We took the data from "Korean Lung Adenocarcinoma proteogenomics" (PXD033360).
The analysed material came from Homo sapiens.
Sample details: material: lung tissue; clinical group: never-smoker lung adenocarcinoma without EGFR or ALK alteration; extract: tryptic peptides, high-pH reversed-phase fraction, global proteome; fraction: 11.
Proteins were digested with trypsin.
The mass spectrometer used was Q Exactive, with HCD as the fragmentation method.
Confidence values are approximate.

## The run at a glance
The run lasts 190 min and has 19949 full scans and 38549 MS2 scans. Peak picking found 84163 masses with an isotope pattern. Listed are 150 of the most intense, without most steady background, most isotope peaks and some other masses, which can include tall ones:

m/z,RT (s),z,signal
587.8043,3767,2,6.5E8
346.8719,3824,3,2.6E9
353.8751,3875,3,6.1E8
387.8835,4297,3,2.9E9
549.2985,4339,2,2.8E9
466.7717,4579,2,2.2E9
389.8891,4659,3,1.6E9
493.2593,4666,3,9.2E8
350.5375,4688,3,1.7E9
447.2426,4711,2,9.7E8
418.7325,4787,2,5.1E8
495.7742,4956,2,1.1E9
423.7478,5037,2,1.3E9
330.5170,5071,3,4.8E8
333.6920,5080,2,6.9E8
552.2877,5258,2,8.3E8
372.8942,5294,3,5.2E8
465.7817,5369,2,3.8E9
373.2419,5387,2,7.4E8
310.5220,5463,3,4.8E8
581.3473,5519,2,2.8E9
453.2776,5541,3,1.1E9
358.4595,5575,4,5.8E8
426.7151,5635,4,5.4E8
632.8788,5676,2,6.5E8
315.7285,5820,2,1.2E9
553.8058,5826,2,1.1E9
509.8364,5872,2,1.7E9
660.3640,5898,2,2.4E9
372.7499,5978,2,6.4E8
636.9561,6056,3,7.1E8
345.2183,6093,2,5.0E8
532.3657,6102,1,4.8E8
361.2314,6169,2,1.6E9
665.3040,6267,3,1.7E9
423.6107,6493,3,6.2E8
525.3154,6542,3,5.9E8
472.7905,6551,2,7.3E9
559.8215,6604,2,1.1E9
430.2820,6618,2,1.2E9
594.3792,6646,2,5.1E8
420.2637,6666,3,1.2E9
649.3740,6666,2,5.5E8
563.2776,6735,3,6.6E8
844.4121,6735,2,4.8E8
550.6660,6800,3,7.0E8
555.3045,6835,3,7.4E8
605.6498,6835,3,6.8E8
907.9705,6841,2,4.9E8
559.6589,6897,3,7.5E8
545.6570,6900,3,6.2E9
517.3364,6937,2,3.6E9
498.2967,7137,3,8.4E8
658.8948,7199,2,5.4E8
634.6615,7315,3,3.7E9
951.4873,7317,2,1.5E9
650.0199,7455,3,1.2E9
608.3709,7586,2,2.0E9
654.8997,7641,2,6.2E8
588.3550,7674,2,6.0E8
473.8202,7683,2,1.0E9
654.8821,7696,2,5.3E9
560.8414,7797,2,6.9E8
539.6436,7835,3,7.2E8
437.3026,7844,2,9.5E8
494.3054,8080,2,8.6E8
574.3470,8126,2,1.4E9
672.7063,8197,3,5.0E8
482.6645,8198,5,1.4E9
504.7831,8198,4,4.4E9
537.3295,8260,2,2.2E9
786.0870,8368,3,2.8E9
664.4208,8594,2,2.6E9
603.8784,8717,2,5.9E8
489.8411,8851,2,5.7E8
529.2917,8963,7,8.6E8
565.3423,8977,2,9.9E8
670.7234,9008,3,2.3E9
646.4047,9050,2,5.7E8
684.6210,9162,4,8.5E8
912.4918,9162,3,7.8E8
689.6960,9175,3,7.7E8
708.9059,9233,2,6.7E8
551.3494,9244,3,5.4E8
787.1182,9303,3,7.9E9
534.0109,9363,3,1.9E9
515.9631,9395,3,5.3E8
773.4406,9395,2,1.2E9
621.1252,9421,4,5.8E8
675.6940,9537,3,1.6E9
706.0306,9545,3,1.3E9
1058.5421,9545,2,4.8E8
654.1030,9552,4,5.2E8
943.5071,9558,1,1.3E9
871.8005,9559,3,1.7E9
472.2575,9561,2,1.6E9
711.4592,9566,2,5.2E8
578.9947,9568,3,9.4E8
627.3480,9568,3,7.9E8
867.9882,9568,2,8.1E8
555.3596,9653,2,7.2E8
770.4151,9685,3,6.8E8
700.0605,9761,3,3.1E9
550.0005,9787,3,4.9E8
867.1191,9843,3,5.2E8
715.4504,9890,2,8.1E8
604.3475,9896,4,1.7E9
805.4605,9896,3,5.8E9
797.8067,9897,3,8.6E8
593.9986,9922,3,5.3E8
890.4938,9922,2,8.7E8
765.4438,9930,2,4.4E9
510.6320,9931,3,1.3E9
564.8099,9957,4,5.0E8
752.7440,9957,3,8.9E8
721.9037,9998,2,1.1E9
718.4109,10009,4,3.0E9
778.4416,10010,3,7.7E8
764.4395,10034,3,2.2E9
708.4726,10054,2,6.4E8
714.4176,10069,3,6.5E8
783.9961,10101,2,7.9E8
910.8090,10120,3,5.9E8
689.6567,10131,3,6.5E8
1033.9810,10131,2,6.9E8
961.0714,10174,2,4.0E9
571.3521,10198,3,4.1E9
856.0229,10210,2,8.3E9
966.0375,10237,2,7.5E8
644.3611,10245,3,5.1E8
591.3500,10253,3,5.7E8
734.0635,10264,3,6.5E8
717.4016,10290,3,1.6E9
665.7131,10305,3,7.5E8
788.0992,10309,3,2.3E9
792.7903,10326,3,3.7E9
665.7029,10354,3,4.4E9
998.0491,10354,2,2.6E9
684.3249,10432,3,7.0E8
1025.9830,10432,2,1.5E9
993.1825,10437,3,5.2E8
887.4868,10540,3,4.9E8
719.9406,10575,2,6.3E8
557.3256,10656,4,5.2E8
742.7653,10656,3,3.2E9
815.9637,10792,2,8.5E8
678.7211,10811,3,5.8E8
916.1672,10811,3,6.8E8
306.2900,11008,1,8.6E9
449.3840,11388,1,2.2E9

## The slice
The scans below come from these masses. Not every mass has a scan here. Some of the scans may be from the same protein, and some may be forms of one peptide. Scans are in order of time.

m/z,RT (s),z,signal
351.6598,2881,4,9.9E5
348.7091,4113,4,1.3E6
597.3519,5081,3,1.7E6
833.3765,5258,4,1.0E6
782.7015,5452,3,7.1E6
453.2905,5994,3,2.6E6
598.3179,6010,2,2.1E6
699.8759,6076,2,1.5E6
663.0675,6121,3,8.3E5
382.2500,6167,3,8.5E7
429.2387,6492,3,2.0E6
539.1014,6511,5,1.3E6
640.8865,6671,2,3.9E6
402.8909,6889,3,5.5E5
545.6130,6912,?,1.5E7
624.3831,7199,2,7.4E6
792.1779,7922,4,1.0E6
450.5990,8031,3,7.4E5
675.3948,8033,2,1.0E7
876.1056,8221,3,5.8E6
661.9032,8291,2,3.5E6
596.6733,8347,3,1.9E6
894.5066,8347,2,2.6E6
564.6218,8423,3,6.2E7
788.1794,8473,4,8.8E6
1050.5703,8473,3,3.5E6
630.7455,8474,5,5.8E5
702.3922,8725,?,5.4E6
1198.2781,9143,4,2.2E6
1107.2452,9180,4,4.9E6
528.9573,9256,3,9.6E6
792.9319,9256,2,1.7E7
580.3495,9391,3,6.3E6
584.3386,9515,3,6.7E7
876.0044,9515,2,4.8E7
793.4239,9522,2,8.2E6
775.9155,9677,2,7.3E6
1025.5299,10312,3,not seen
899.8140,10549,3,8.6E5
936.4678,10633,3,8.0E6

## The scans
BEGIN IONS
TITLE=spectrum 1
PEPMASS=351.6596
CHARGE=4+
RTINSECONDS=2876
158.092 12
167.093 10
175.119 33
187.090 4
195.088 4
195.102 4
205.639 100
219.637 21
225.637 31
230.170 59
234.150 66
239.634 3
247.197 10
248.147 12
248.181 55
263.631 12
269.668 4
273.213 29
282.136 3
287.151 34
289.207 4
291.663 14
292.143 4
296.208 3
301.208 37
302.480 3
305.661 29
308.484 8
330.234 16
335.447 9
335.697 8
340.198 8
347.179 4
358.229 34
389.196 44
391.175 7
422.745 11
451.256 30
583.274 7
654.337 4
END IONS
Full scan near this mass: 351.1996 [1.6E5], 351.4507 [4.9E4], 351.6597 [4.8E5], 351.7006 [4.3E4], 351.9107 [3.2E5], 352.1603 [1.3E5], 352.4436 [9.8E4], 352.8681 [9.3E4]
Top candidate: [+229.1629]-QHDM[+15.9949]GHM[+15.9949]MR
ID confidence: toss-up
Next best: [+229.1629]-QHDM[+15.9949]GHMM[+15.9949]R, long shot; [+229.1629]-QHDMGHM[+15.9949]M[+15.9949]R, long shot
From: Fibronectin (FN1, P02751)
Peak annotations (first sequence): 230.170 is whole tag, 389.196 is y3-CH4SO, 358.229 is b1, 175.119 is y1, 305.661 is b3^2+, 330.234 is a1, 158.092 is y1-NH3, 248.147 is b2^2+, 583.274 is y5-CH4SO, 239.634 is b2-NH3^2+

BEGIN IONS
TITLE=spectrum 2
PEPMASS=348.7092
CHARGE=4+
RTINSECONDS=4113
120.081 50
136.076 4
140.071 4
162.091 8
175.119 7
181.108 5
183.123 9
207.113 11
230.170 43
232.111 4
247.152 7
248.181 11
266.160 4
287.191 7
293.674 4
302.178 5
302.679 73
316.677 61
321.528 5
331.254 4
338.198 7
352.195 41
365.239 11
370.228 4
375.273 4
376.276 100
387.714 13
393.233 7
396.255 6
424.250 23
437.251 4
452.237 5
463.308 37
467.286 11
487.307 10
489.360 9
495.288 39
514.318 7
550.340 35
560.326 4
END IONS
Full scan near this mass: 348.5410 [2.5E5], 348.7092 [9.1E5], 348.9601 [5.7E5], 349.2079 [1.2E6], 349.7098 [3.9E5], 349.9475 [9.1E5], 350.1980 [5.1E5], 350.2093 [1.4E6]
Top candidate: [+229.1629]-GHAHAAEIK[+229.1629]
ID confidence: near certain
From: Triple functional domain protein (TRIO, O75962)
Peak annotations: 376.276 is y1, 316.677 is b4^2+, 230.170 is whole tag, 352.195 is b5^2+, 495.288 is b3, 424.250 is b2, 387.714 is b6^2+, 489.360 is y2, 287.191 is b1, 396.255 is a2, 452.237 is b7^2+

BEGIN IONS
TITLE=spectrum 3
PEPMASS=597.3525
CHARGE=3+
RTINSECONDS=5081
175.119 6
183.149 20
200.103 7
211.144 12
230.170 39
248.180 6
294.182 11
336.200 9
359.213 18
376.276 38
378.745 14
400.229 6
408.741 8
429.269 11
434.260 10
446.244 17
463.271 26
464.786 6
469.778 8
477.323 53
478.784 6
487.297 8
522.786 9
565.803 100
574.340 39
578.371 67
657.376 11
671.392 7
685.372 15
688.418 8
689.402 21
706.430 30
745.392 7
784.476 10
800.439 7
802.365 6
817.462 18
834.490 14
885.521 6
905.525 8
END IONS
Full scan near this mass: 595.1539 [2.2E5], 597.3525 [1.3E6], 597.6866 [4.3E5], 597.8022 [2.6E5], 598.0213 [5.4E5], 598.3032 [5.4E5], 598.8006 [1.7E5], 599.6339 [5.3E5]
Top candidate: ESK[+229.1629]PLTAQQTTK[+229.1629]
ID confidence: near certain
From: Fibronectin (FN1, P02751)
Peak annotations: 578.371 is y3, 477.323 is y2, 230.170 is whole tag, 574.340 is b3, 376.276 is y1, 706.430 is y4, 689.402 is y4-NH3, 183.149 is int(PL-CO), 817.462 is y5-NH3, 834.490 is y5, 211.144 is int(PL), 434.260 is b6-H2O^2+, 784.476 is b5, 336.200 is b4^2+, 408.741 is y5-H2O^2+, 469.778 is b7-H2O^2+, 905.525 is y6, 688.418 is y4-H2O, 200.103 is int(AQ), 671.392 is b4, 885.521 is b6, 478.784 is b7^2+

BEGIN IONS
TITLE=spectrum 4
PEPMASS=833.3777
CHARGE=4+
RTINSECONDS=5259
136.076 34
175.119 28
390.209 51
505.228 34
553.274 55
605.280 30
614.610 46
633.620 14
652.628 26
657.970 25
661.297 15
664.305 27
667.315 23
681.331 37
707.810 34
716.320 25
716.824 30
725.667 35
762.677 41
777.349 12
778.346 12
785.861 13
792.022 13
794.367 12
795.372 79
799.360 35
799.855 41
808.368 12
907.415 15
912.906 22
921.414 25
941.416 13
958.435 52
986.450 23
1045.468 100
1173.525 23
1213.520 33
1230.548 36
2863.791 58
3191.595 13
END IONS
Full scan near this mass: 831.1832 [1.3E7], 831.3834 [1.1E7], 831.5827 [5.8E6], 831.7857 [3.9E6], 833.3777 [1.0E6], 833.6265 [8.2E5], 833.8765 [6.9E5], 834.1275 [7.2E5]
Top candidate: [+229.1629]-C[+57.0215]DNC[+57.0215]RRPGGEPSPEGTTGQSYNQYSQR
ID confidence: near certain
From: Fibronectin (FN1, P02751)
Peak annotations: 1045.468 is y8, 795.372 is y6, 553.274 is y4, 958.435 is y7, 390.209 is y3, 614.610 is b14^3+, 799.855 is b12-NH3^2+, 762.677 is b19^3+, 681.331 is y5, 1230.548 is y10, 799.360 is y22^3+, 707.810 is b10-NH3^2+, 505.228 is b2, 136.076 is imm. Y, 1213.520 is y10-NH3, 716.824 is y12^2+, 175.119 is y1, 664.305 is y5-NH3, 921.414 is b14^2+, 716.320 is b10^2+, 1173.525 is y9, 912.906 is b14-NH3^2+, 633.620 is b15^3+, 941.416 is y7-NH3, 778.346 is y6-NH3, 808.368 is b12^2+

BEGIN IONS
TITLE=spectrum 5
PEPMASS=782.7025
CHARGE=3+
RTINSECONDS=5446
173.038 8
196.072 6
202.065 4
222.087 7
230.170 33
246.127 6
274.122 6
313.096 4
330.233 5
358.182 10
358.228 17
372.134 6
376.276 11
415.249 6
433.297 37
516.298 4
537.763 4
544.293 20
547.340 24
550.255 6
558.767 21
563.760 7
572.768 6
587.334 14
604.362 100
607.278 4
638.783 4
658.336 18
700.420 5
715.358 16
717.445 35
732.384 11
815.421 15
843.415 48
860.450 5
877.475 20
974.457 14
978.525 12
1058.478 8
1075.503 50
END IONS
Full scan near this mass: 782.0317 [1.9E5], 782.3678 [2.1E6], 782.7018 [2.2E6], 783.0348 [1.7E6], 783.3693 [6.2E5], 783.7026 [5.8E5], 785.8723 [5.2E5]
Top candidate: [+229.1629]-QGENGQMM[+15.9949]SC[+57.0215]TC[+57.0215]LGNGK[+229.1629]
ID confidence: very likely
From: Fibronectin (FN1, P02751)
Peak annotations: 604.362 is y4, 843.415 is b6, 433.297 is y2, 717.445 is y5, 230.170 is whole tag, 547.340 is y3, 544.293 is b3, 877.475 is y6, 658.336 is b4, 358.228 is b1, 715.358 is b5, 815.421 is a6, 587.334 is y4-NH3, 974.457 is b7, 978.525 is y7, 376.276 is y1, 415.249 is b2, 274.122 is int(C[+57.0215]L), 246.127 is int(C[+57.0215]L-CO), 700.420 is y5-NH3, 330.233 is a1, 860.450 is y6-NH3, 516.298 is a3

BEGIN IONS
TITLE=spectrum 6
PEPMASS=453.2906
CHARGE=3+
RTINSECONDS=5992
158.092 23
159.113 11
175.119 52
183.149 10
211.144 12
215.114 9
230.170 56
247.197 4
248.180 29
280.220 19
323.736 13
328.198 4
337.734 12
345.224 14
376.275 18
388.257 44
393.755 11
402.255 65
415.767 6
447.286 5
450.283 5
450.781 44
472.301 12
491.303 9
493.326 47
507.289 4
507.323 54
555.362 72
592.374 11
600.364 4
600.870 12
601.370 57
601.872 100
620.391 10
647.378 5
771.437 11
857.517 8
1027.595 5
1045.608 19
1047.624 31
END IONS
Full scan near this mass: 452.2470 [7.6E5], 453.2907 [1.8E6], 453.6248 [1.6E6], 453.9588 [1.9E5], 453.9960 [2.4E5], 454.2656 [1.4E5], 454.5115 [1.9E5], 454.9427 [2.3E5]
Top candidate: [+229.1629]-K[+229.1629]SEPLIGR
ID confidence: near certain
From: Fibronectin (FN1, P02751)
Peak annotations: 555.362 is y5, 402.255 is b3^2+, 230.170 is whole tag, 507.323 is b5^2+, 175.119 is y1, 450.781 is b4^2+, 158.092 is y1-NH3, 345.224 is y3, 337.734 is b2^2+, 771.437 is y7, 592.374 is b7^2+, 215.114 is y2-NH3, 447.286 is precursor-H2O^3+, 328.198 is y3-NH3

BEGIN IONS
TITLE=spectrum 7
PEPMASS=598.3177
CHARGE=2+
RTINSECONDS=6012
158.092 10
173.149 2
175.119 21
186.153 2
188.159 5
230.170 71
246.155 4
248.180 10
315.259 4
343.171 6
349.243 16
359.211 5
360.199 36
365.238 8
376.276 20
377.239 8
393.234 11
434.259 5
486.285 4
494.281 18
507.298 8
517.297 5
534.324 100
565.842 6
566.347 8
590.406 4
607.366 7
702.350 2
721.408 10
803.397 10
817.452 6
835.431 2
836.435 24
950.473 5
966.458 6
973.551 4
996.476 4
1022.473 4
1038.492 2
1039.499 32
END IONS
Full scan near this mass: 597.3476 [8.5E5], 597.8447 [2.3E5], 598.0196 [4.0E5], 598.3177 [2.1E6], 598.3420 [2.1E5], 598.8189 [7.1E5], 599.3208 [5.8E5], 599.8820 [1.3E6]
Top candidate: [+229.1629]-YTLNDNAR
ID confidence: near certain
From: Fibronectin (FN1, P02751)
Peak annotations: 230.170 is whole tag, 360.199 is y3, 836.435 is b5, 175.119 is y1, 494.281 is b2, 393.234 is b1, 158.092 is y1-NH3, 721.408 is b4, 803.397 is y7, 365.238 is a1, 607.366 is b3, 343.171 is y3-NH3, 950.473 is b6, 246.155 is y2, 702.350 is y6

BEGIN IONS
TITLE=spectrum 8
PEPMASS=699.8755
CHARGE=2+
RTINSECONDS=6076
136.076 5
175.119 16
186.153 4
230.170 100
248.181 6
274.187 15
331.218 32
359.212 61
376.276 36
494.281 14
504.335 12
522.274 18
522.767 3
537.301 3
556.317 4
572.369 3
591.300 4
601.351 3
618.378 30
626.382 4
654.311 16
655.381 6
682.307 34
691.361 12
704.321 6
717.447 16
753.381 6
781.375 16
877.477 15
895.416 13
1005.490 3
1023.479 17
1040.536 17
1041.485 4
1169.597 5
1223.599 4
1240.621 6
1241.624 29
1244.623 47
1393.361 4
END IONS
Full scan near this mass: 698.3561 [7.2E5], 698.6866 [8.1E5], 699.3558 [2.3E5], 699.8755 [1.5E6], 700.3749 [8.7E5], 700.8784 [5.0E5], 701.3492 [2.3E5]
Top candidate: [+229.1629]-EYC[+57.0215]VNQK[+229.1629]
ID confidence: near certain
From: Ubiquitin carboxyl-terminal hydrolase 16 (USP16, Q9Y5T5)
Peak annotations: 230.170 is whole tag, 359.212 is b1, 376.276 is y1, 682.307 is b3, 331.218 is a1, 618.378 is y3, 522.274 is b2, 1023.479 is b6, 1040.536 is y6, 654.311 is a3, 717.447 is y4, 781.375 is b4, 877.477 is y5, 494.281 is a2, 895.416 is b5, 691.361 is precursor-NH3^2+, 504.335 is y2, 753.381 is a4, 136.076 is imm. Y, 601.351 is y3-NH3

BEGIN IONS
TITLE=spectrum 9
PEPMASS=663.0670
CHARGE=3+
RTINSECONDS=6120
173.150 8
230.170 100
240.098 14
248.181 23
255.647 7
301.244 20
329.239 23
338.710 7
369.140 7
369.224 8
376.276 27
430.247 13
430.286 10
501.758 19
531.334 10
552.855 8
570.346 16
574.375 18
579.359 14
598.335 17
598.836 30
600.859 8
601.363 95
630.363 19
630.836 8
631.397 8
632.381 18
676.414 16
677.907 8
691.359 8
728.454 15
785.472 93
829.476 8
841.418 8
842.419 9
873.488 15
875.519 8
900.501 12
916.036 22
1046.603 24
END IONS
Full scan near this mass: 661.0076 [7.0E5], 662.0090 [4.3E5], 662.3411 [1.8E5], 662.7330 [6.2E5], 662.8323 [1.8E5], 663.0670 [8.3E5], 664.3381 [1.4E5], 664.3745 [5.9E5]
Top candidate: [+229.1629]-VTTTPK[+229.1629]N[+0.9840]GPGPTK[+229.1629] at M+1
ID confidence: very likely
From: Fibronectin (FN1, P02751)
Peak annotations: 230.170 is whole tag, 601.363 is b7^2+, 785.472 is y6, 376.276 is y1, 329.239 is b1, 301.244 is a1, 632.381 is b4, 574.375 is y3, 570.346 is int(PK[+229.1629]N[+0.9840]), 728.454 is y5, 900.501 is y7, 430.286 is b2, 531.334 is b3, 677.907 is y9^2+, 829.476 is y12^2+, 631.397 is y4

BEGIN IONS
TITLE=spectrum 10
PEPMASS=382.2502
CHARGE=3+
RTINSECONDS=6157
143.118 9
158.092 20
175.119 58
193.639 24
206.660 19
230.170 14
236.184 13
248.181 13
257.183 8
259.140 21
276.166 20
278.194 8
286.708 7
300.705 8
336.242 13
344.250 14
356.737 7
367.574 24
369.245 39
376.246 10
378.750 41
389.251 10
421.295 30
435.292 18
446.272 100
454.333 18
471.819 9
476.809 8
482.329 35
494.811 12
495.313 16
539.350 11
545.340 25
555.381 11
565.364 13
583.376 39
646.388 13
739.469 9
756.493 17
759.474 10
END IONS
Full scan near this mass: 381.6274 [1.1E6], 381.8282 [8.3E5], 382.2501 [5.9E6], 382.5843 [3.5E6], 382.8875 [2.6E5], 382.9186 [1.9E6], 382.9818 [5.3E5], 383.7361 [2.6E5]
Top candidate: [+229.1629]-RLTVGLTR
ID confidence: near certain
From: Fibronectin (FN1, P02751)
Peak annotations: 446.272 is y4, 175.119 is y1, 378.750 is b5^2+, 583.376 is b3-NH3, 482.329 is b2-NH3, 545.340 is y5, 193.639 is b1^2+, 259.140 is y2-NH3, 158.092 is y1-NH3, 276.166 is y2, 435.292 is b6^2+, 756.493 is b5, 230.170 is whole tag, 646.388 is y6, 759.474 is y7, 376.246 is precursor-H2O^3+, 389.251 is y3, 739.469 is b5-NH3, 476.809 is b7-H2O^2+, 300.705 is b3^2+

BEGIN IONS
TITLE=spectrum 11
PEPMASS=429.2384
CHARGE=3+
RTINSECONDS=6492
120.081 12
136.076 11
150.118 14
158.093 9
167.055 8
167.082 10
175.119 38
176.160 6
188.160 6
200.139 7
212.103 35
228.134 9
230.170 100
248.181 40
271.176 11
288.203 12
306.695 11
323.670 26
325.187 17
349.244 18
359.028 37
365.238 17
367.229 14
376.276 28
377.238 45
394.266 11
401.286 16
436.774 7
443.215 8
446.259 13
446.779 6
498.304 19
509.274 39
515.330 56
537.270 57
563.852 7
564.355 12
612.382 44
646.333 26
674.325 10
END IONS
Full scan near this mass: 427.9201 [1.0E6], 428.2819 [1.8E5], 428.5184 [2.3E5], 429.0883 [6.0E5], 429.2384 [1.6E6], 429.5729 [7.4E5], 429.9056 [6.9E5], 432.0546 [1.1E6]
Top candidate: [+229.1629]-FC[+57.0215]HPNIIR
ID confidence: near certain
From: Isoform CYP4F3B of Cytochrome P450 4F3 (CYP4F3, Q08477-2)
Peak annotations: 230.170 is whole tag, 537.270 is b2, 515.330 is y4, 377.238 is b1, 612.382 is y5, 509.274 is a2, 175.119 is y1, 212.103 is int(PN), 646.333 is a3, 498.304 is y4-NH3, 349.244 is a1, 325.187 is int(PNI), 401.286 is y3, 288.203 is y2, 120.081 is imm. F, 306.695 is y5^2+, 271.176 is y2-NH3, 674.325 is b3, 228.134 is int(NI), 158.093 is y1-NH3, 443.215 is b5^2+, 200.139 is int(NI-CO)

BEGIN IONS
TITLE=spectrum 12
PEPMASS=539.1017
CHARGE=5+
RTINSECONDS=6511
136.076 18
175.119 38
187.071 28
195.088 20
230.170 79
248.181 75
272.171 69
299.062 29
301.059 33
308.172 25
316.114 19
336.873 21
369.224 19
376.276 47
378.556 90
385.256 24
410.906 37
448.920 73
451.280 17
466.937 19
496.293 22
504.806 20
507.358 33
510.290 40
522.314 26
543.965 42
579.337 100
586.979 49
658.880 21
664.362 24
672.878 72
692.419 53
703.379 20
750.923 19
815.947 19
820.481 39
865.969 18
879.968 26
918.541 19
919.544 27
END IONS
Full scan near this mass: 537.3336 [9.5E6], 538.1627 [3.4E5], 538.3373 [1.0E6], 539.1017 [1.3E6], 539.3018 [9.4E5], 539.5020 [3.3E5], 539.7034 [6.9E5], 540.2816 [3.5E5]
Top candidate: [+229.1629]-HRPRPYPPNVGEEIQIGHIPR
ID confidence: near certain
From: Fibronectin (FN1, P02751)
Peak annotations: 579.337 is y5, 378.556 is b7^3+, 230.170 is whole tag, 448.920 is b9^3+, 672.878 is b9^2+, 272.171 is y2, 692.419 is y6, 586.979 is b13^3+, 543.965 is b12^3+, 510.290 is b6-NH3^2+, 820.481 is y7, 175.119 is y1, 410.906 is b8^3+, 187.071 is int(GE), 522.314 is y4, 879.968 is b13^2+, 308.172 is int(IGH), 664.362 is b9-NH3^2+, 385.256 is y3, 195.088 is int(GH), 316.114 is int(GEE), 750.923 is b11^2+, 136.076 is imm. Y

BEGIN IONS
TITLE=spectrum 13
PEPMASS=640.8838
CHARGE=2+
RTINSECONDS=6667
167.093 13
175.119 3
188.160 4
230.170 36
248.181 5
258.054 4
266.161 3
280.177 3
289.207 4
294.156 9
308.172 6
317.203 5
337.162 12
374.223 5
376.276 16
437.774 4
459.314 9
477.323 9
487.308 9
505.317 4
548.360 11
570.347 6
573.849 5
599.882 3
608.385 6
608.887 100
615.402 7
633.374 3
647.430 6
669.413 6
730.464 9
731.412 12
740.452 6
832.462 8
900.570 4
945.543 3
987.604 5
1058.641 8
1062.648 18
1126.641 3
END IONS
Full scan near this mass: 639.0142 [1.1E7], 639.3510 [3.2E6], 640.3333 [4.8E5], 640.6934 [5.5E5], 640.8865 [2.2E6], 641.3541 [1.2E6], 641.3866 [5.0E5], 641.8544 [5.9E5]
Top candidate: [+229.1629]-SGLM[+15.9949]VATK[+229.1629]
ID confidence: near certain
From: Fibronectin (FN1, P02751)
Peak annotations: 608.887 is precursor-CH4SO^2+, 230.170 is whole tag, 376.276 is y1, 548.360 is y3, 487.308 is b3, 459.314 is a3, 477.323 is y2, 730.464 is y5-CH4SO, 669.413 is b5-CH4SO, 570.347 is b4-CH4SO, 647.430 is y4, 740.452 is b6-CH4SO, 317.203 is b1, 374.223 is b2, 289.207 is a1, 900.570 is y7-CH4SO

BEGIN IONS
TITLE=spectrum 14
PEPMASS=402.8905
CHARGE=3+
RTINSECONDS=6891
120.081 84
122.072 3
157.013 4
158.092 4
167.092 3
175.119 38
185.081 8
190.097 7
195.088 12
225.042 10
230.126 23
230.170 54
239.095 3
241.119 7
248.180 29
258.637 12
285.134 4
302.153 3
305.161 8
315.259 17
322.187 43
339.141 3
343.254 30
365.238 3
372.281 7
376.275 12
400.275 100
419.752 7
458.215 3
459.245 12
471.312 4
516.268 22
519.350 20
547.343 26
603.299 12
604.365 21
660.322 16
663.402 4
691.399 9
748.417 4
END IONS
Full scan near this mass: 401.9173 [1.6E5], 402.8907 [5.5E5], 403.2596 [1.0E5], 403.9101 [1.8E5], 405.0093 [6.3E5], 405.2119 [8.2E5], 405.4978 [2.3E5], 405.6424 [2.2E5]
Top candidate: [+229.1629]-LGFGSGHFR
ID confidence: near certain
From: Fibronectin (FN1, P02751)
Peak annotations: 400.275 is b2, 120.081 is imm. F, 230.170 is whole tag, 322.187 is y2, 175.119 is y1, 343.254 is b1, 547.343 is b3, 230.126 is y3^2+, 516.268 is y4, 604.365 is b4, 519.350 is a3, 315.259 is a1, 660.322 is y6, 459.245 is y3, 603.299 is y5, 195.088 is int(GH), 258.637 is y4^2+, 691.399 is b5, 305.161 is y2-NH3, 372.281 is a2, 158.092 is y1-NH3, 285.134 is int(HF), 663.402 is a5, 748.417 is b6, 302.153 is y5^2+, 167.092 is int(GH-CO), 339.141 is int(GSGH)

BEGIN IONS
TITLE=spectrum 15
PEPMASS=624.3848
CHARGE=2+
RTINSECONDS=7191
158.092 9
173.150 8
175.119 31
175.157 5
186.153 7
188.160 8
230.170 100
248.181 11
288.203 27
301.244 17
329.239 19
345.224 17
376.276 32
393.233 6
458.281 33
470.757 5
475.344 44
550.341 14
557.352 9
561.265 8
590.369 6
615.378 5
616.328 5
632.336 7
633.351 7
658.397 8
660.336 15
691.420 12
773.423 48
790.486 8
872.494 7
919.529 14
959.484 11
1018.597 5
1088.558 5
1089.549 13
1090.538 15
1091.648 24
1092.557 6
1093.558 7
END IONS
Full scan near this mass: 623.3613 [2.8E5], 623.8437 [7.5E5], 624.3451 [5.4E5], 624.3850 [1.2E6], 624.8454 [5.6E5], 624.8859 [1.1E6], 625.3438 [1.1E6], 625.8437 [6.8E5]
Top candidate: [+229.1629]-VEVTDVK[+229.1629]
ID confidence: near certain
From: Fibronectin (FN1, P02751)
Peak annotations: 230.170 is whole tag, 773.423 is b5, 475.344 is y2, 458.281 is b2, 376.276 is y1, 329.239 is b1, 301.244 is a1, 919.529 is y6, 691.420 is y4, 557.352 is b3, 658.397 is b4, 790.486 is y5, 872.494 is b6, 590.369 is y3, 615.378 is precursor-H2O^2+

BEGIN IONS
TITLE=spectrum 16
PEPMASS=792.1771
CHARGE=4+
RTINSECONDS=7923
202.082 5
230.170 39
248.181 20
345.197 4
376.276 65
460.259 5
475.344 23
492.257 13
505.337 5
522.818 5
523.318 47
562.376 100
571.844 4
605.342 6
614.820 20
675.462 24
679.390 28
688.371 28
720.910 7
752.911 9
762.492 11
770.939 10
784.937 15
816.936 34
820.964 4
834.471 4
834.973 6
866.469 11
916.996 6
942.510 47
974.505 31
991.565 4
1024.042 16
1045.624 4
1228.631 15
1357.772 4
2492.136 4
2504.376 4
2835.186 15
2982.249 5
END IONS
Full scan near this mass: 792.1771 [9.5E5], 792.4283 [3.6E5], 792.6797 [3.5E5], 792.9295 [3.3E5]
Top candidate: [+229.1629]-TEIDK[+229.1629]PSQM[+15.9949]QVTDVQDNSISVK[+229.1629]
ID confidence: near certain
From: Fibronectin (FN1, P02751)
Peak annotations: 562.376 is y3, 376.276 is y1, 523.318 is b5^2+, 230.170 is whole tag, 816.936 is b10^2+, 974.505 is b13^2+, 688.371 is b4, 679.390 is b8^2+, 675.462 is y4, 475.344 is y2, 1024.042 is b14^2+, 866.469 is b11^2+, 762.492 is y5, 752.911 is b9^2+, 916.996 is b12^2+, 460.259 is b2, 202.082 is int(NS), 991.565 is y7, 1357.772 is b8, 1045.624 is b5, 571.844 is b6^2+

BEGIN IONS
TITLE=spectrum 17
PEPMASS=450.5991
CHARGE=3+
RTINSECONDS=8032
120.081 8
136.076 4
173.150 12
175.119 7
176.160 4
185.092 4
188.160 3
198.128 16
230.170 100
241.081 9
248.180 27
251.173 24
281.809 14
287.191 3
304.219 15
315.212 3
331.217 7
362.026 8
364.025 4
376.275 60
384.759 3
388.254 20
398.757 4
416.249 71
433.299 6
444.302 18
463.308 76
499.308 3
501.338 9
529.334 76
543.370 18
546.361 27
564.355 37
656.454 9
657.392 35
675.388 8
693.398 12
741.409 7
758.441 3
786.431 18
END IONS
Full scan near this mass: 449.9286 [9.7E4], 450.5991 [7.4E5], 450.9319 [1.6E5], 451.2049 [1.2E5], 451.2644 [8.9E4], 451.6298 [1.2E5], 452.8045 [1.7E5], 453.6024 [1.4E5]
Top candidate: [+229.1629]-WLQETSK[+229.1629]
ID confidence: near certain
From: Host cell factor 1 (HCFC1, P51610)
Peak annotations: 230.170 is whole tag, 463.308 is y2, 529.334 is b2, 416.249 is b1, 376.275 is y1, 564.355 is y3, 657.392 is b3, 388.254 is a1, 786.431 is b4, 693.398 is y4, 501.338 is a2, 675.388 is y4-H2O, 758.441 is a4

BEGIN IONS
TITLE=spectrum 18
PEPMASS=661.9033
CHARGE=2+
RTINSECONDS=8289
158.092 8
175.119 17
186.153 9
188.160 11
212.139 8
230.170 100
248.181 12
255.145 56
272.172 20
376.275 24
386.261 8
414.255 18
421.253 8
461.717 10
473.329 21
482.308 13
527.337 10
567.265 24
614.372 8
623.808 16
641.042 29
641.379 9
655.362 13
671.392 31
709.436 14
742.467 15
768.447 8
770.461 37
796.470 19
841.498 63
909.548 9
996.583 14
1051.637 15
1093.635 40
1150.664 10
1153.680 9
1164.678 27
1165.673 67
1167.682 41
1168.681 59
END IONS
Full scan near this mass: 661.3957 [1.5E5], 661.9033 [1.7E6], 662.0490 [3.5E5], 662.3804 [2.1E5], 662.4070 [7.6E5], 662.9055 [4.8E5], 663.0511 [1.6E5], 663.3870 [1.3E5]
Top candidate: [+229.1629]-PSLSGVAPLPR
ID confidence: near certain
From: Host cell factor 1 (HCFC1, P51610)
Peak annotations: 230.170 is whole tag, 841.498 is b7, 255.145 is y2-NH3, 770.461 is b6, 671.392 is b5, 272.172 is y2, 796.470 is y8, 414.255 is b2, 175.119 is y1, 1051.637 is b9, 742.467 is a6, 996.583 is y10, 709.436 is y7, 482.308 is y4, 527.337 is b3, 909.548 is y9, 158.092 is y1-NH3, 614.372 is b4, 386.261 is a2

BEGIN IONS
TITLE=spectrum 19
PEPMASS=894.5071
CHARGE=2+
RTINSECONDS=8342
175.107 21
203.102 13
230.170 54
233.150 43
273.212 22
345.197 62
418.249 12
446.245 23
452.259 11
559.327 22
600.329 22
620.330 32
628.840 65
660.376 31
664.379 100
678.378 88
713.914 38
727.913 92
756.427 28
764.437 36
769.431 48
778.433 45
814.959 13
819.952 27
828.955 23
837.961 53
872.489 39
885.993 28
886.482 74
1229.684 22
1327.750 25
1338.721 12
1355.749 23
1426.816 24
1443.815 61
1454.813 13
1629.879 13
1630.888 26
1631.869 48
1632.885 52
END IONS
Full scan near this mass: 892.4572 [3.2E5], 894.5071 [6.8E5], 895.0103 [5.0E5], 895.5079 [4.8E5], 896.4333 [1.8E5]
Top candidate: [+229.1629]-DTLTSRPAQGVVTTL
ID confidence: near certain
From: Fibronectin (FN1, P02751)
Peak annotations: 727.913 is b12^2+, 678.378 is b11^2+, 886.482 is b6-NH3, 628.840 is b10^2+, 345.197 is b1, 1443.815 is y14, 230.170 is whole tag, 769.431 is b13-H2O^2+, 778.433 is b13^2+, 233.150 is y2, 620.330 is b10-NH3^2+, 660.376 is b4, 885.993 is precursor-NH3^2+, 819.952 is b14-H2O^2+, 1327.750 is a11, 1426.816 is a12, 1355.749 is b11, 446.245 is b2, 828.955 is b14^2+, 600.329 is b9^2+, 559.327 is b3, 1229.684 is y12, 175.107 is int(TT-CO), 203.102 is int(TT), 1454.813 is b12, 418.249 is a2, 1338.721 is b11-NH3

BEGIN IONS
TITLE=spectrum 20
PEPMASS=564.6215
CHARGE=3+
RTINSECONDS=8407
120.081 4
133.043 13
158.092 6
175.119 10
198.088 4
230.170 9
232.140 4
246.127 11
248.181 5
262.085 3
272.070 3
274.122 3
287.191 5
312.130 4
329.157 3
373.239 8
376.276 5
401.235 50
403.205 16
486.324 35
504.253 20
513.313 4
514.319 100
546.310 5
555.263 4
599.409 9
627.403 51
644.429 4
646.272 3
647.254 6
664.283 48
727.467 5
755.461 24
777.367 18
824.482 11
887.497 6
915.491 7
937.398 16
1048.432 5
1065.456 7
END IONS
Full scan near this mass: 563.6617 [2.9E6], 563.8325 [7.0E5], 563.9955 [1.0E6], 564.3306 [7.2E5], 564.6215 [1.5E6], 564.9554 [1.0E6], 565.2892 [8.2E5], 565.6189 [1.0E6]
Top candidate: [+229.1629]-GNLLQC[+57.0215]IC[+57.0215]TGNGR
ID confidence: near certain
From: Fibronectin (FN1, P02751)
Peak annotations: 514.319 is b3, 627.403 is b4, 401.235 is b2, 664.283 is y6, 486.324 is a3, 755.461 is b5, 504.253 is y5, 777.367 is y7, 937.398 is y8, 403.205 is y4, 133.043 is imm. C(cam), 246.127 is int(C[+57.0215]I-CO), 175.119 is y1, 599.409 is a4, 230.170 is whole tag, 373.239 is a2, 915.491 is b6, 1065.456 is y9, 158.092 is y1-NH3, 647.254 is y6-NH3, 887.497 is a6, 1048.432 is y9-NH3, 727.467 is a5, 287.191 is b1, 232.140 is y2, 646.272 is y6-H2O, 274.122 is int(C[+57.0215]I), 329.157 is y3-NH3, 262.085 is int(C[+57.0215]T)

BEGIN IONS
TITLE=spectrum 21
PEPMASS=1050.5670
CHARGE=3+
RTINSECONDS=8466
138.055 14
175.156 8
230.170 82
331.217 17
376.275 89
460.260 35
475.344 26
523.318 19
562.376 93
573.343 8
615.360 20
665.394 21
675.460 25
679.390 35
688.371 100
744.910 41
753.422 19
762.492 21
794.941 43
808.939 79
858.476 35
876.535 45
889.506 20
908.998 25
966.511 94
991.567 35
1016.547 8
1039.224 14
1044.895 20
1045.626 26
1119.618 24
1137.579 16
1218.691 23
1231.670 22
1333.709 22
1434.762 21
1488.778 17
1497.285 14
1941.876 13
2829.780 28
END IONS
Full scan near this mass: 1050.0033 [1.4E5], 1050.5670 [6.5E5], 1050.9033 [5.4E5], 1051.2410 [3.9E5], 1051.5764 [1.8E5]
Relative to scan 16, the neutral mass is about 16.00 Da lighter. Recurring here: that scan's b5^2+, b8^2+, y1, y2, y3, y4, y5 and y7. Moved by the same mass, divided by the ion's charge: that scan's b9^2+ to 744.910, b10^2+ to 808.939, b11^2+ to 858.476, b12^2+ to 908.998, b13^2+ to 966.511.
Top candidate: [+229.1629]-TEIDK[+229.1629]PSQMQVTDVQDNSISVK[+229.1629]
ID confidence: near certain
From: Fibronectin (FN1, P02751)
Peak annotations: 688.371 is b4, 966.511 is b13^2+, 562.376 is y3, 376.275 is y1, 230.170 is whole tag, 808.939 is b10^2+, 876.535 is y6, 744.910 is b9^2+, 460.260 is b2, 679.390 is b8^2+, 858.476 is b11^2+, 991.567 is y7, 475.344 is y2, 1045.626 is b5, 908.998 is b12^2+, 675.460 is y4, 1119.618 is y8, 1218.691 is y9, 1333.709 is y10, 1231.670 is y18^2+, 1434.762 is y11, 762.492 is y5, 1044.895 is precursor-NH3^3+, 615.360 is b7^2+, 523.318 is b5^2+, 331.217 is b1, 1137.579 is b16^2+, 573.343 is b3

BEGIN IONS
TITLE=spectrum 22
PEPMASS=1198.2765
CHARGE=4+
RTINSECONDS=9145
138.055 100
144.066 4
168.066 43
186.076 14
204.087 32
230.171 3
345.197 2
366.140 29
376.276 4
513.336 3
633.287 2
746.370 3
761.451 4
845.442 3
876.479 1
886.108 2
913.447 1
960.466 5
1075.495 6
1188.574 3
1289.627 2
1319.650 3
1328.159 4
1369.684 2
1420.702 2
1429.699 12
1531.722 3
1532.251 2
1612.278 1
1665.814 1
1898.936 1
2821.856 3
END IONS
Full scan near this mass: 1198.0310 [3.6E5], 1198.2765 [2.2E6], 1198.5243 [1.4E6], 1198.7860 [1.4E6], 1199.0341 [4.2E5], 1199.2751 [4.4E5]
Top candidate: [+229.1629]-DQC[+57.0215]IVDDITYNVNDTFHK[+229.1629] plus an N-glycan near 2134 Da; its composition is open, taking the precursor as the M+1 isotope peak
ID confidence: very likely
From: Fibronectin (FN1, P02751)
Peak annotations: 138.055 is HexNAc fragment oxonium, 168.066 is HexNAc-2H2O oxonium, 204.087 is HexNAc oxonium, 366.140 is HexHexNAc oxonium, 186.076 is HexNAc-H2O oxonium, 1429.699 is Y1^2+, 1075.495 is b7, 960.466 is b6, 376.276 is y1, 761.451 is y4, 1328.159 is Y0^2+, 144.066 is HexNAc fragment oxonium, 513.336 is y2, 845.442 is b5, 230.171 is whole tag, 746.370 is b4, 1188.574 is b8, 345.197 is b1, 1289.627 is b9, 633.287 is b3, 1665.814 is b12, 876.479 is y5, 1612.278 is Y3^2+

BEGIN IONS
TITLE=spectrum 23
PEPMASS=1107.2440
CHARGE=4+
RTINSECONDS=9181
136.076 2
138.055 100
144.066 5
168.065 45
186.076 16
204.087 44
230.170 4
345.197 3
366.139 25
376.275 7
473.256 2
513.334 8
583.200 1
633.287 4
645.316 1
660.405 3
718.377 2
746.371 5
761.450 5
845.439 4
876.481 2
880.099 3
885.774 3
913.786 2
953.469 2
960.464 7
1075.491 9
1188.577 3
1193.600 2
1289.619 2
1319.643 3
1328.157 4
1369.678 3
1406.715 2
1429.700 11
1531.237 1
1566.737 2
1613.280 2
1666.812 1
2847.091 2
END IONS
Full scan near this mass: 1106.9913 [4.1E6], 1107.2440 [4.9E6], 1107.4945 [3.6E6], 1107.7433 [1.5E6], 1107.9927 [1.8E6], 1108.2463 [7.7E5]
Top candidate: [+229.1629]-DQC[+57.0215]IVDDITYNVNDTFHK[+229.1629], glycosylated (about 1769 Da of glycan, composition uncertain), taking the precursor as the M+2 isotope peak
ID confidence: very likely
From: Fibronectin (FN1, P02751)
Peak annotations: 138.055 is HexNAc fragment oxonium, 168.065 is HexNAc-2H2O oxonium, 204.087 is HexNAc oxonium, 366.139 is HexHexNAc oxonium, 186.076 is HexNAc-H2O oxonium, 1429.700 is Y1^2+, 1075.491 is b7, 513.334 is y2, 376.275 is y1, 960.464 is b6, 761.450 is y4, 144.066 is HexNAc fragment oxonium, 746.371 is b4, 1328.157 is Y0^2+, 845.439 is b5, 230.170 is whole tag, 633.287 is b3, 1188.577 is b8, 345.197 is b1, 885.774 is Y0^3+, 660.405 is y3, 953.469 is Y1^3+, 1289.619 is b9, 876.481 is y5, 1566.737 is b11, 473.256 is b2, 718.377 is a4, 136.076 is imm. Y, 1531.237 is Y2^2+

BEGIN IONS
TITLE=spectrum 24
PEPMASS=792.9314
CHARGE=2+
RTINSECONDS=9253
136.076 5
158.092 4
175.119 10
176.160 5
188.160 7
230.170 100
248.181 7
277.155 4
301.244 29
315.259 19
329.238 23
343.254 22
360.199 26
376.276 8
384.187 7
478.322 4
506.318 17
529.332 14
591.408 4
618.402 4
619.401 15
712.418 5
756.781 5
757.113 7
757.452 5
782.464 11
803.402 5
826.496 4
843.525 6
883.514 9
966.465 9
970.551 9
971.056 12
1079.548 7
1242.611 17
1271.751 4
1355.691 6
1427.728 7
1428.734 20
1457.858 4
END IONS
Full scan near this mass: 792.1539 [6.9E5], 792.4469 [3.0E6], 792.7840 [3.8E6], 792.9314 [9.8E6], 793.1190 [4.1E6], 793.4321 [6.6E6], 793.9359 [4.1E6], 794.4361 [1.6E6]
Compared with scan 7, the neutral mass is about 389.23 Da heavier. The peaks in common include that scan's y1, y3 and y7. Shifted by that mass: scan 7's b1 to 782.464 (b4 here), b2 to 883.514 (b5 here).
Top candidate: [+229.1629]-IYLYTLNDNAR
ID confidence: near certain
From: Fibronectin (FN1, P02751)
Peak annotations: 230.170 is whole tag, 360.199 is y3, 343.254 is b1, 315.259 is a1, 1242.611 is y10, 506.318 is b2, 619.401 is b3, 782.464 is b4, 175.119 is y1, 966.465 is y8, 883.514 is b5, 1079.548 is y9, 803.402 is y7, 136.076 is imm. Y, 591.408 is a3, 158.092 is y1-NH3, 478.322 is a2

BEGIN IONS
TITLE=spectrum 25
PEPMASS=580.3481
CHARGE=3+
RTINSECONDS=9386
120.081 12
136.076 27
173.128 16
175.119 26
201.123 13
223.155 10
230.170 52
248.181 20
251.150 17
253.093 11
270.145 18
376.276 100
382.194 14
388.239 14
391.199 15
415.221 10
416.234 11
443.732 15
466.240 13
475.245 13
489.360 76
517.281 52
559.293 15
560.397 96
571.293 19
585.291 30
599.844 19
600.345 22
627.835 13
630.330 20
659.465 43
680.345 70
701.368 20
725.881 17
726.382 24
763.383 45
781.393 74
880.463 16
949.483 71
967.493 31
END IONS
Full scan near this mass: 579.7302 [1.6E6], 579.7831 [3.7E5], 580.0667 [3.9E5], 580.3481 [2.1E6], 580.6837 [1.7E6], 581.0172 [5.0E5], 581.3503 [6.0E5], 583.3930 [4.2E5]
Top candidate: [+229.1629]-ASEYTVSLVAIK[+229.1629]
ID confidence: near certain
From: Fibronectin (FN1, P02751)
Peak annotations: 376.276 is y1, 560.397 is y3, 489.360 is y2, 781.393 is b5, 949.483 is b7-H2O, 680.345 is b4, 517.281 is b3, 230.170 is whole tag, 763.383 is b5-H2O, 659.465 is y4, 967.493 is b7, 136.076 is imm. Y, 173.128 is int(TV-CO), 880.463 is b6, 388.239 is b2, 201.123 is int(TV)

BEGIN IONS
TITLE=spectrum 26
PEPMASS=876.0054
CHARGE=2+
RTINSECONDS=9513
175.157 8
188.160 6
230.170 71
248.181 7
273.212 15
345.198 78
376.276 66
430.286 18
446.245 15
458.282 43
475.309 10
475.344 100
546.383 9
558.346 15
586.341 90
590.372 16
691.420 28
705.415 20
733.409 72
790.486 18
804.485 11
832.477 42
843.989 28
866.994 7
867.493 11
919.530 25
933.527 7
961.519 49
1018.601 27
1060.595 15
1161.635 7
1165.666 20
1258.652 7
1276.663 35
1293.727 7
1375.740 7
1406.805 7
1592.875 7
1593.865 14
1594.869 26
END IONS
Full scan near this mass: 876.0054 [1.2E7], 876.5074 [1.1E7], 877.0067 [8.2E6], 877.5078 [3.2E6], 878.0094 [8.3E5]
Compared with scan 15, this peptide measures about 503.24 Da heavier. Shared peaks include scan 15's y1, y2, y3, y4, y5 and y6. Shifted by that mass: that scan's b1 to 832.477 (b5 here), b2 to 961.519 (b6 here), b3 to 1060.595 (b7 here), b4 to 1161.635 (b8 here), b5 to 1276.663 (b9 here).
Top candidate: [+229.1629]-DLQFVEVTDVK[+229.1629]
ID confidence: near certain
From: Fibronectin (FN1, P02751)
Peak annotations: 475.344 is y2, 586.341 is b3, 345.198 is b1, 733.409 is b4, 230.170 is whole tag, 376.276 is y1, 961.519 is b6, 458.282 is b2, 832.477 is b5, 1276.663 is b9, 691.420 is y4, 1018.601 is y7, 919.530 is y6, 705.415 is a4, 1165.666 is y8, 790.486 is y5, 430.286 is a2, 590.372 is y3, 558.346 is a3, 1060.595 is b7, 804.485 is a5, 867.493 is precursor-NH3^2+, 1258.652 is b9-H2O, 1161.635 is b8, 933.527 is a6, 1375.740 is b10, 866.994 is precursor-H2O^2+, 1293.727 is y9, 1406.805 is y10

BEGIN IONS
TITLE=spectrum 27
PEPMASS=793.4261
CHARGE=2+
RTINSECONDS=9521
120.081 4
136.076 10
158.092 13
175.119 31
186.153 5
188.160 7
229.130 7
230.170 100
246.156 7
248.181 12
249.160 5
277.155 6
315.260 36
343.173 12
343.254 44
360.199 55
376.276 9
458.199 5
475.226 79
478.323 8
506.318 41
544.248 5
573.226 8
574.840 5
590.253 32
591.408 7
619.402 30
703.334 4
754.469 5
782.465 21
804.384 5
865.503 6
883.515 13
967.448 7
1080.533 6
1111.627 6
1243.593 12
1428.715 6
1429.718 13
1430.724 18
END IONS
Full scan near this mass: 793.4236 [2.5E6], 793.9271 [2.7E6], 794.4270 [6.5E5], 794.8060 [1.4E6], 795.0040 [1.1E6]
Relative to scan 24, this peptide measures about 0.99 Da heavier. Shared peaks include that scan's b1, b2, b3, b4, b5, y1 and y3. Moved by the same mass: scan 24's y7 to 804.384, y8 to 967.448, y9 to 1080.533, y10 to 1243.593.
Top candidate: [+229.1629]-IYLYTLN[+0.9840]DNAR
ID confidence: near certain
From: Fibronectin (FN1, P02751)
Peak annotations: 230.170 is whole tag, 475.226 is y4, 360.199 is y3, 343.254 is b1, 506.318 is b2, 315.260 is a1, 590.253 is y5, 175.119 is y1, 619.402 is b3, 782.465 is b4, 158.092 is y1-NH3, 883.515 is b5, 343.173 is y3-NH3, 1243.593 is y10, 136.076 is imm. Y, 478.323 is a2, 573.226 is y5-NH3, 246.156 is y2, 967.448 is y8, 591.408 is a3, 229.130 is y2-NH3, 865.503 is b5-H2O, 1080.533 is y9, 1111.627 is b7, 277.155 is int(YL), 458.199 is y4-NH3, 804.384 is y7, 249.160 is int(YL-CO), 754.469 is a4, 703.334 is y6

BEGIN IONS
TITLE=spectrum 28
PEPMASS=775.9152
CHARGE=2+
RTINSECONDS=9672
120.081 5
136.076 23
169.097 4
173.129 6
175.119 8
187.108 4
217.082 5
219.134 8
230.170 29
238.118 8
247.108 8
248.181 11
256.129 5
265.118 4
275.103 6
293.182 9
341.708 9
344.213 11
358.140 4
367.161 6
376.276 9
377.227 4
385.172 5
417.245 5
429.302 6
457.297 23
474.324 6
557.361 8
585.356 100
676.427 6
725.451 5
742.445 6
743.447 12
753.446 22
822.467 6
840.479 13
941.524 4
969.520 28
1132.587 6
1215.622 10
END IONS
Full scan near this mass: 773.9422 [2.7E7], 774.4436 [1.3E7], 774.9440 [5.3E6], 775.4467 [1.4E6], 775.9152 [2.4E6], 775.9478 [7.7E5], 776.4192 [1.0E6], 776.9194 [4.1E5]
Top candidate: [+229.1629]-NLQPASEYTVSL
ID confidence: near certain
From: Fibronectin (FN1, P02751)
Peak annotations: 585.356 is b3, 230.170 is whole tag, 969.520 is b7, 136.076 is imm. Y, 457.297 is b2, 753.446 is b5, 840.479 is b6, 344.213 is b1, 1215.622 is b9-H2O, 238.118 is int(PAS-H2O), 247.108 is int(YT-H2O), 557.361 is a3, 219.134 is y2, 1132.587 is b8, 429.302 is a2, 822.467 is b6-H2O, 256.129 is int(PAS), 217.082 is int(SE), 385.172 is int(PASE), 725.451 is a5, 265.118 is int(YT), 941.524 is a7, 187.108 is int(VS), 169.097 is int(PA)

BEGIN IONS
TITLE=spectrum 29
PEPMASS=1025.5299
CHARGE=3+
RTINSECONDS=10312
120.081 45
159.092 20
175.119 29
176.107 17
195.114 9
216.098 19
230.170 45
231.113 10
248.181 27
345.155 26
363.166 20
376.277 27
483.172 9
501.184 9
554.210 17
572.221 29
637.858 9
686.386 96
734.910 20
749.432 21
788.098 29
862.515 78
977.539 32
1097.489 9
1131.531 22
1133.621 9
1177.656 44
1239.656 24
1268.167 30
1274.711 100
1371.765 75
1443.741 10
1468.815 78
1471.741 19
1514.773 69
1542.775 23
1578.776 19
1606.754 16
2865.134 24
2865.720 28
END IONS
Top candidate: FTNIGPDTM[+15.9949]RVTWAPPPSIDLTNFLVR
ID confidence: likely
Next best: FTNIGP[+15.9949]DTMRVTWAPPPSIDLTNFLVR, long shot; FTNIGPDTMRVTW[+15.9949]APPPSIDLTNFLVR, long shot
From: Fibronectin (FN1, P02751)
Peak annotations (first sequence): 1274.711 is y11, 686.386 is y12^2+, 1468.815 is y13, 862.515 is y7, 1371.765 is y12, 120.081 is imm. F, 1177.656 is y10, 977.539 is y8, 175.119 is y1, 345.155 is b3-H2O, 1542.775 is b14-CH4SO, 1131.531 is b10-H2O, 749.432 is y6, 734.910 is y13^2+, 159.092 is imm. W, 363.166 is b3, 1578.776 is a14, 1471.741 is b13-CH4SO, 216.098 is int(TN), 1606.754 is b14, 231.113 is b2-H2O, 637.858 is y11^2+, 195.114 is int(PP)

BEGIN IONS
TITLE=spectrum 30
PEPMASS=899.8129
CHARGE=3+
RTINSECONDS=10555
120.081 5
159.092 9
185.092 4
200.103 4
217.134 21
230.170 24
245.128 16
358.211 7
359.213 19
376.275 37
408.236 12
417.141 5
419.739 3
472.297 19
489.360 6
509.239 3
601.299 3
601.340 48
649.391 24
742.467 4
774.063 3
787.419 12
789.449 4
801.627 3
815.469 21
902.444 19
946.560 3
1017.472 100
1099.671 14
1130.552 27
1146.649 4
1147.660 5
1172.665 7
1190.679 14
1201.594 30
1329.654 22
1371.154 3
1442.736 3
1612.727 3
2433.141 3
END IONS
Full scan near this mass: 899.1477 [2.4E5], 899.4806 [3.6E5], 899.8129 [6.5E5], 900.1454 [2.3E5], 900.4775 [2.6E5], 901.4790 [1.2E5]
Top candidate: [+229.1629]-EIEWDDLAQLPFLTM[+15.9949]C[+57.0215]IK[+229.1629] at M+1
ID confidence: toss-up
Next best: [+229.1629]-EIEWDDLAQLPFLTM[+15.9949]C[+57.0215]LK[+229.1629] at M+1, toss-up
From: Isoform CYP4F3B of Cytochrome P450 4F3 (CYP4F3, Q08477-2) (or a close relative)
Peak annotations (first sequence): 1017.472 is b6, 601.340 is b3, 376.275 is y1, 1201.594 is b8, 1130.552 is b7, 649.391 is y3, 230.170 is whole tag, 1329.654 is b9, 217.134 is int(PF-CO), 359.213 is b1, 472.297 is b2, 902.444 is b5, 245.128 is int(PF), 1190.679 is y8-CH4SO, 787.419 is b4, 159.092 is imm. W, 358.211 is int(LPF), 489.360 is y2, 120.081 is imm. F, 417.141 is int(WDD), 200.103 is int(AQ), 1442.736 is b10, 509.239 is int(FLTM[+15.9949]), 946.560 is y6-CH4SO

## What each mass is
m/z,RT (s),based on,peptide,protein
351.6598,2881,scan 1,[+229.1629]-QHDM[+15.9949]GHM[+15.9949]MR (site uncertain),FN1
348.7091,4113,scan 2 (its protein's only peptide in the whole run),[+229.1629]-GHAHAAEIK[+229.1629],TRIO (rests on one peptide)
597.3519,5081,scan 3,ESK[+229.1629]PLTAQQTTK[+229.1629],FN1
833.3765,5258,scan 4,[+229.1629]-C[+57.0215]DNC[+57.0215]RRPGGEPSPEGTTGQSYNQYSQR,FN1
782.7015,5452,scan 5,[+229.1629]-QGENGQMM[+15.9949]SC[+57.0215]TC[+57.0215]LGNGK[+229.1629],FN1
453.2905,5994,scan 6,[+229.1629]-K[+229.1629]SEPLIGR,FN1
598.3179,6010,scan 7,[+229.1629]-YTLNDNAR,FN1
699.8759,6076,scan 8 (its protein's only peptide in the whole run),[+229.1629]-EYC[+57.0215]VNQK[+229.1629],USP16 (rests on one peptide)
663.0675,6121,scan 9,[+229.1629]-VTTTPK[+229.1629]N[+0.9840]GPGPTK[+229.1629] at M+1,FN1
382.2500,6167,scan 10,[+229.1629]-RLTVGLTR,FN1
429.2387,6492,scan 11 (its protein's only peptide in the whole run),[+229.1629]-FC[+57.0215]HPNIIR,CYP4F3 (rests on one peptide)
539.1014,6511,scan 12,[+229.1629]-HRPRPYPPNVGEEIQIGHIPR,FN1
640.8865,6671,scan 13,[+229.1629]-SGLM[+15.9949]VATK[+229.1629],FN1
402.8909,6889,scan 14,[+229.1629]-LGFGSGHFR,FN1
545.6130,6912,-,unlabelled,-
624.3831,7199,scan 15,[+229.1629]-VEVTDVK[+229.1629],FN1
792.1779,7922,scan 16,[+229.1629]-TEIDK[+229.1629]PSQM[+15.9949]QVTDVQDNSISVK[+229.1629],FN1
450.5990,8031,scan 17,[+229.1629]-WLQETSK[+229.1629],HCFC1
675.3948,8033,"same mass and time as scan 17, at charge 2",[+229.1629]-WLQETSK[+229.1629],HCFC1
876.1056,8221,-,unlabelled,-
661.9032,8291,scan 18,[+229.1629]-PSLSGVAPLPR,HCFC1
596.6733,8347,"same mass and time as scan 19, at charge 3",[+229.1629]-DTLTSRPAQGVVTTL,FN1
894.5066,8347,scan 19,[+229.1629]-DTLTSRPAQGVVTTL,FN1
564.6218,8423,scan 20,[+229.1629]-GNLLQC[+57.0215]IC[+57.0215]TGNGR,FN1
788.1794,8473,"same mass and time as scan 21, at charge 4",[+229.1629]-TEIDK[+229.1629]PSQMQVTDVQDNSISVK[+229.1629],FN1
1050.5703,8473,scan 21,[+229.1629]-TEIDK[+229.1629]PSQMQVTDVQDNSISVK[+229.1629],FN1
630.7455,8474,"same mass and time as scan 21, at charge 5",[+229.1629]-TEIDK[+229.1629]PSQMQVTDVQDNSISVK[+229.1629],FN1
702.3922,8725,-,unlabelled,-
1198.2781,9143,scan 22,"[+229.1629]-DQC[+57.0215]IVDDITYNVNDTFHK[+229.1629], glycosylated (about 2134 Da of glycan, composition uncertain), taking the precursor as the M+1 isotope peak",FN1
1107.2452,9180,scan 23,"[+229.1629]-DQC[+57.0215]IVDDITYNVNDTFHK[+229.1629] plus an N-glycan near 1769 Da; its composition is open, taking the precursor as the M+2 isotope peak",FN1
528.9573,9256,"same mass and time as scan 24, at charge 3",[+229.1629]-IYLYTLNDNAR,FN1
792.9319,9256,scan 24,[+229.1629]-IYLYTLNDNAR,FN1
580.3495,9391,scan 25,[+229.1629]-ASEYTVSLVAIK[+229.1629],FN1
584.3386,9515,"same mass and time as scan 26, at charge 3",[+229.1629]-DLQFVEVTDVK[+229.1629],FN1
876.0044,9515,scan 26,[+229.1629]-DLQFVEVTDVK[+229.1629],FN1
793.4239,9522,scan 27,[+229.1629]-IYLYTLN[+0.9840]DNAR,FN1
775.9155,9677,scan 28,[+229.1629]-NLQPASEYTVSL,FN1
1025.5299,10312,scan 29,FTNIGPDTM[+15.9949]RVTWAPPPSIDLTNFLVR (site uncertain),FN1
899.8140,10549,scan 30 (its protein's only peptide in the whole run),[+229.1629]-EIEWDDLAQLPFLTM[+15.9949]C[+57.0215]IK[+229.1629] at M+1 (I or L uncertain),CYP4F3 (or a close relative) (rests on one peptide)
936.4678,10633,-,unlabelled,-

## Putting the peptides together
- Scans 1, 3, 4, 5, 6, 7, 9, 10, 12, 13, 14, 15, 16, 19, 20, 21, 22, 23, 24, 25, 26, 27, 28 and 29: 21 peptides of Fibronectin (FN1, P02751). These scans cover residues 253-265, 487-495, 516-533, 912-922, 985-996, 1028-1035, 1055-1070, 1366-1392, 1631-1652, 1665-1677, 1871-1878, 1888-1902, 1972-1982, 2072-2079, 2162-2182, 2327-2335, 2358-2374 and 2421-2447 of its 2477 residues.
- Scans 11 and 30: 2 peptides of Isoform CYP4F3B of Cytochrome P450 4F3 (CYP4F3, Q08477-2). These scans cover residues 101-108 and 369-386 of its 520 residues. 1 of the peptides could also come from a close relative.
- Scans 17 and 18: 2 peptides of Host cell factor 1 (HCFC1, P51610). These scans cover residues 245-255 and 1999-2005 of its 2035 residues.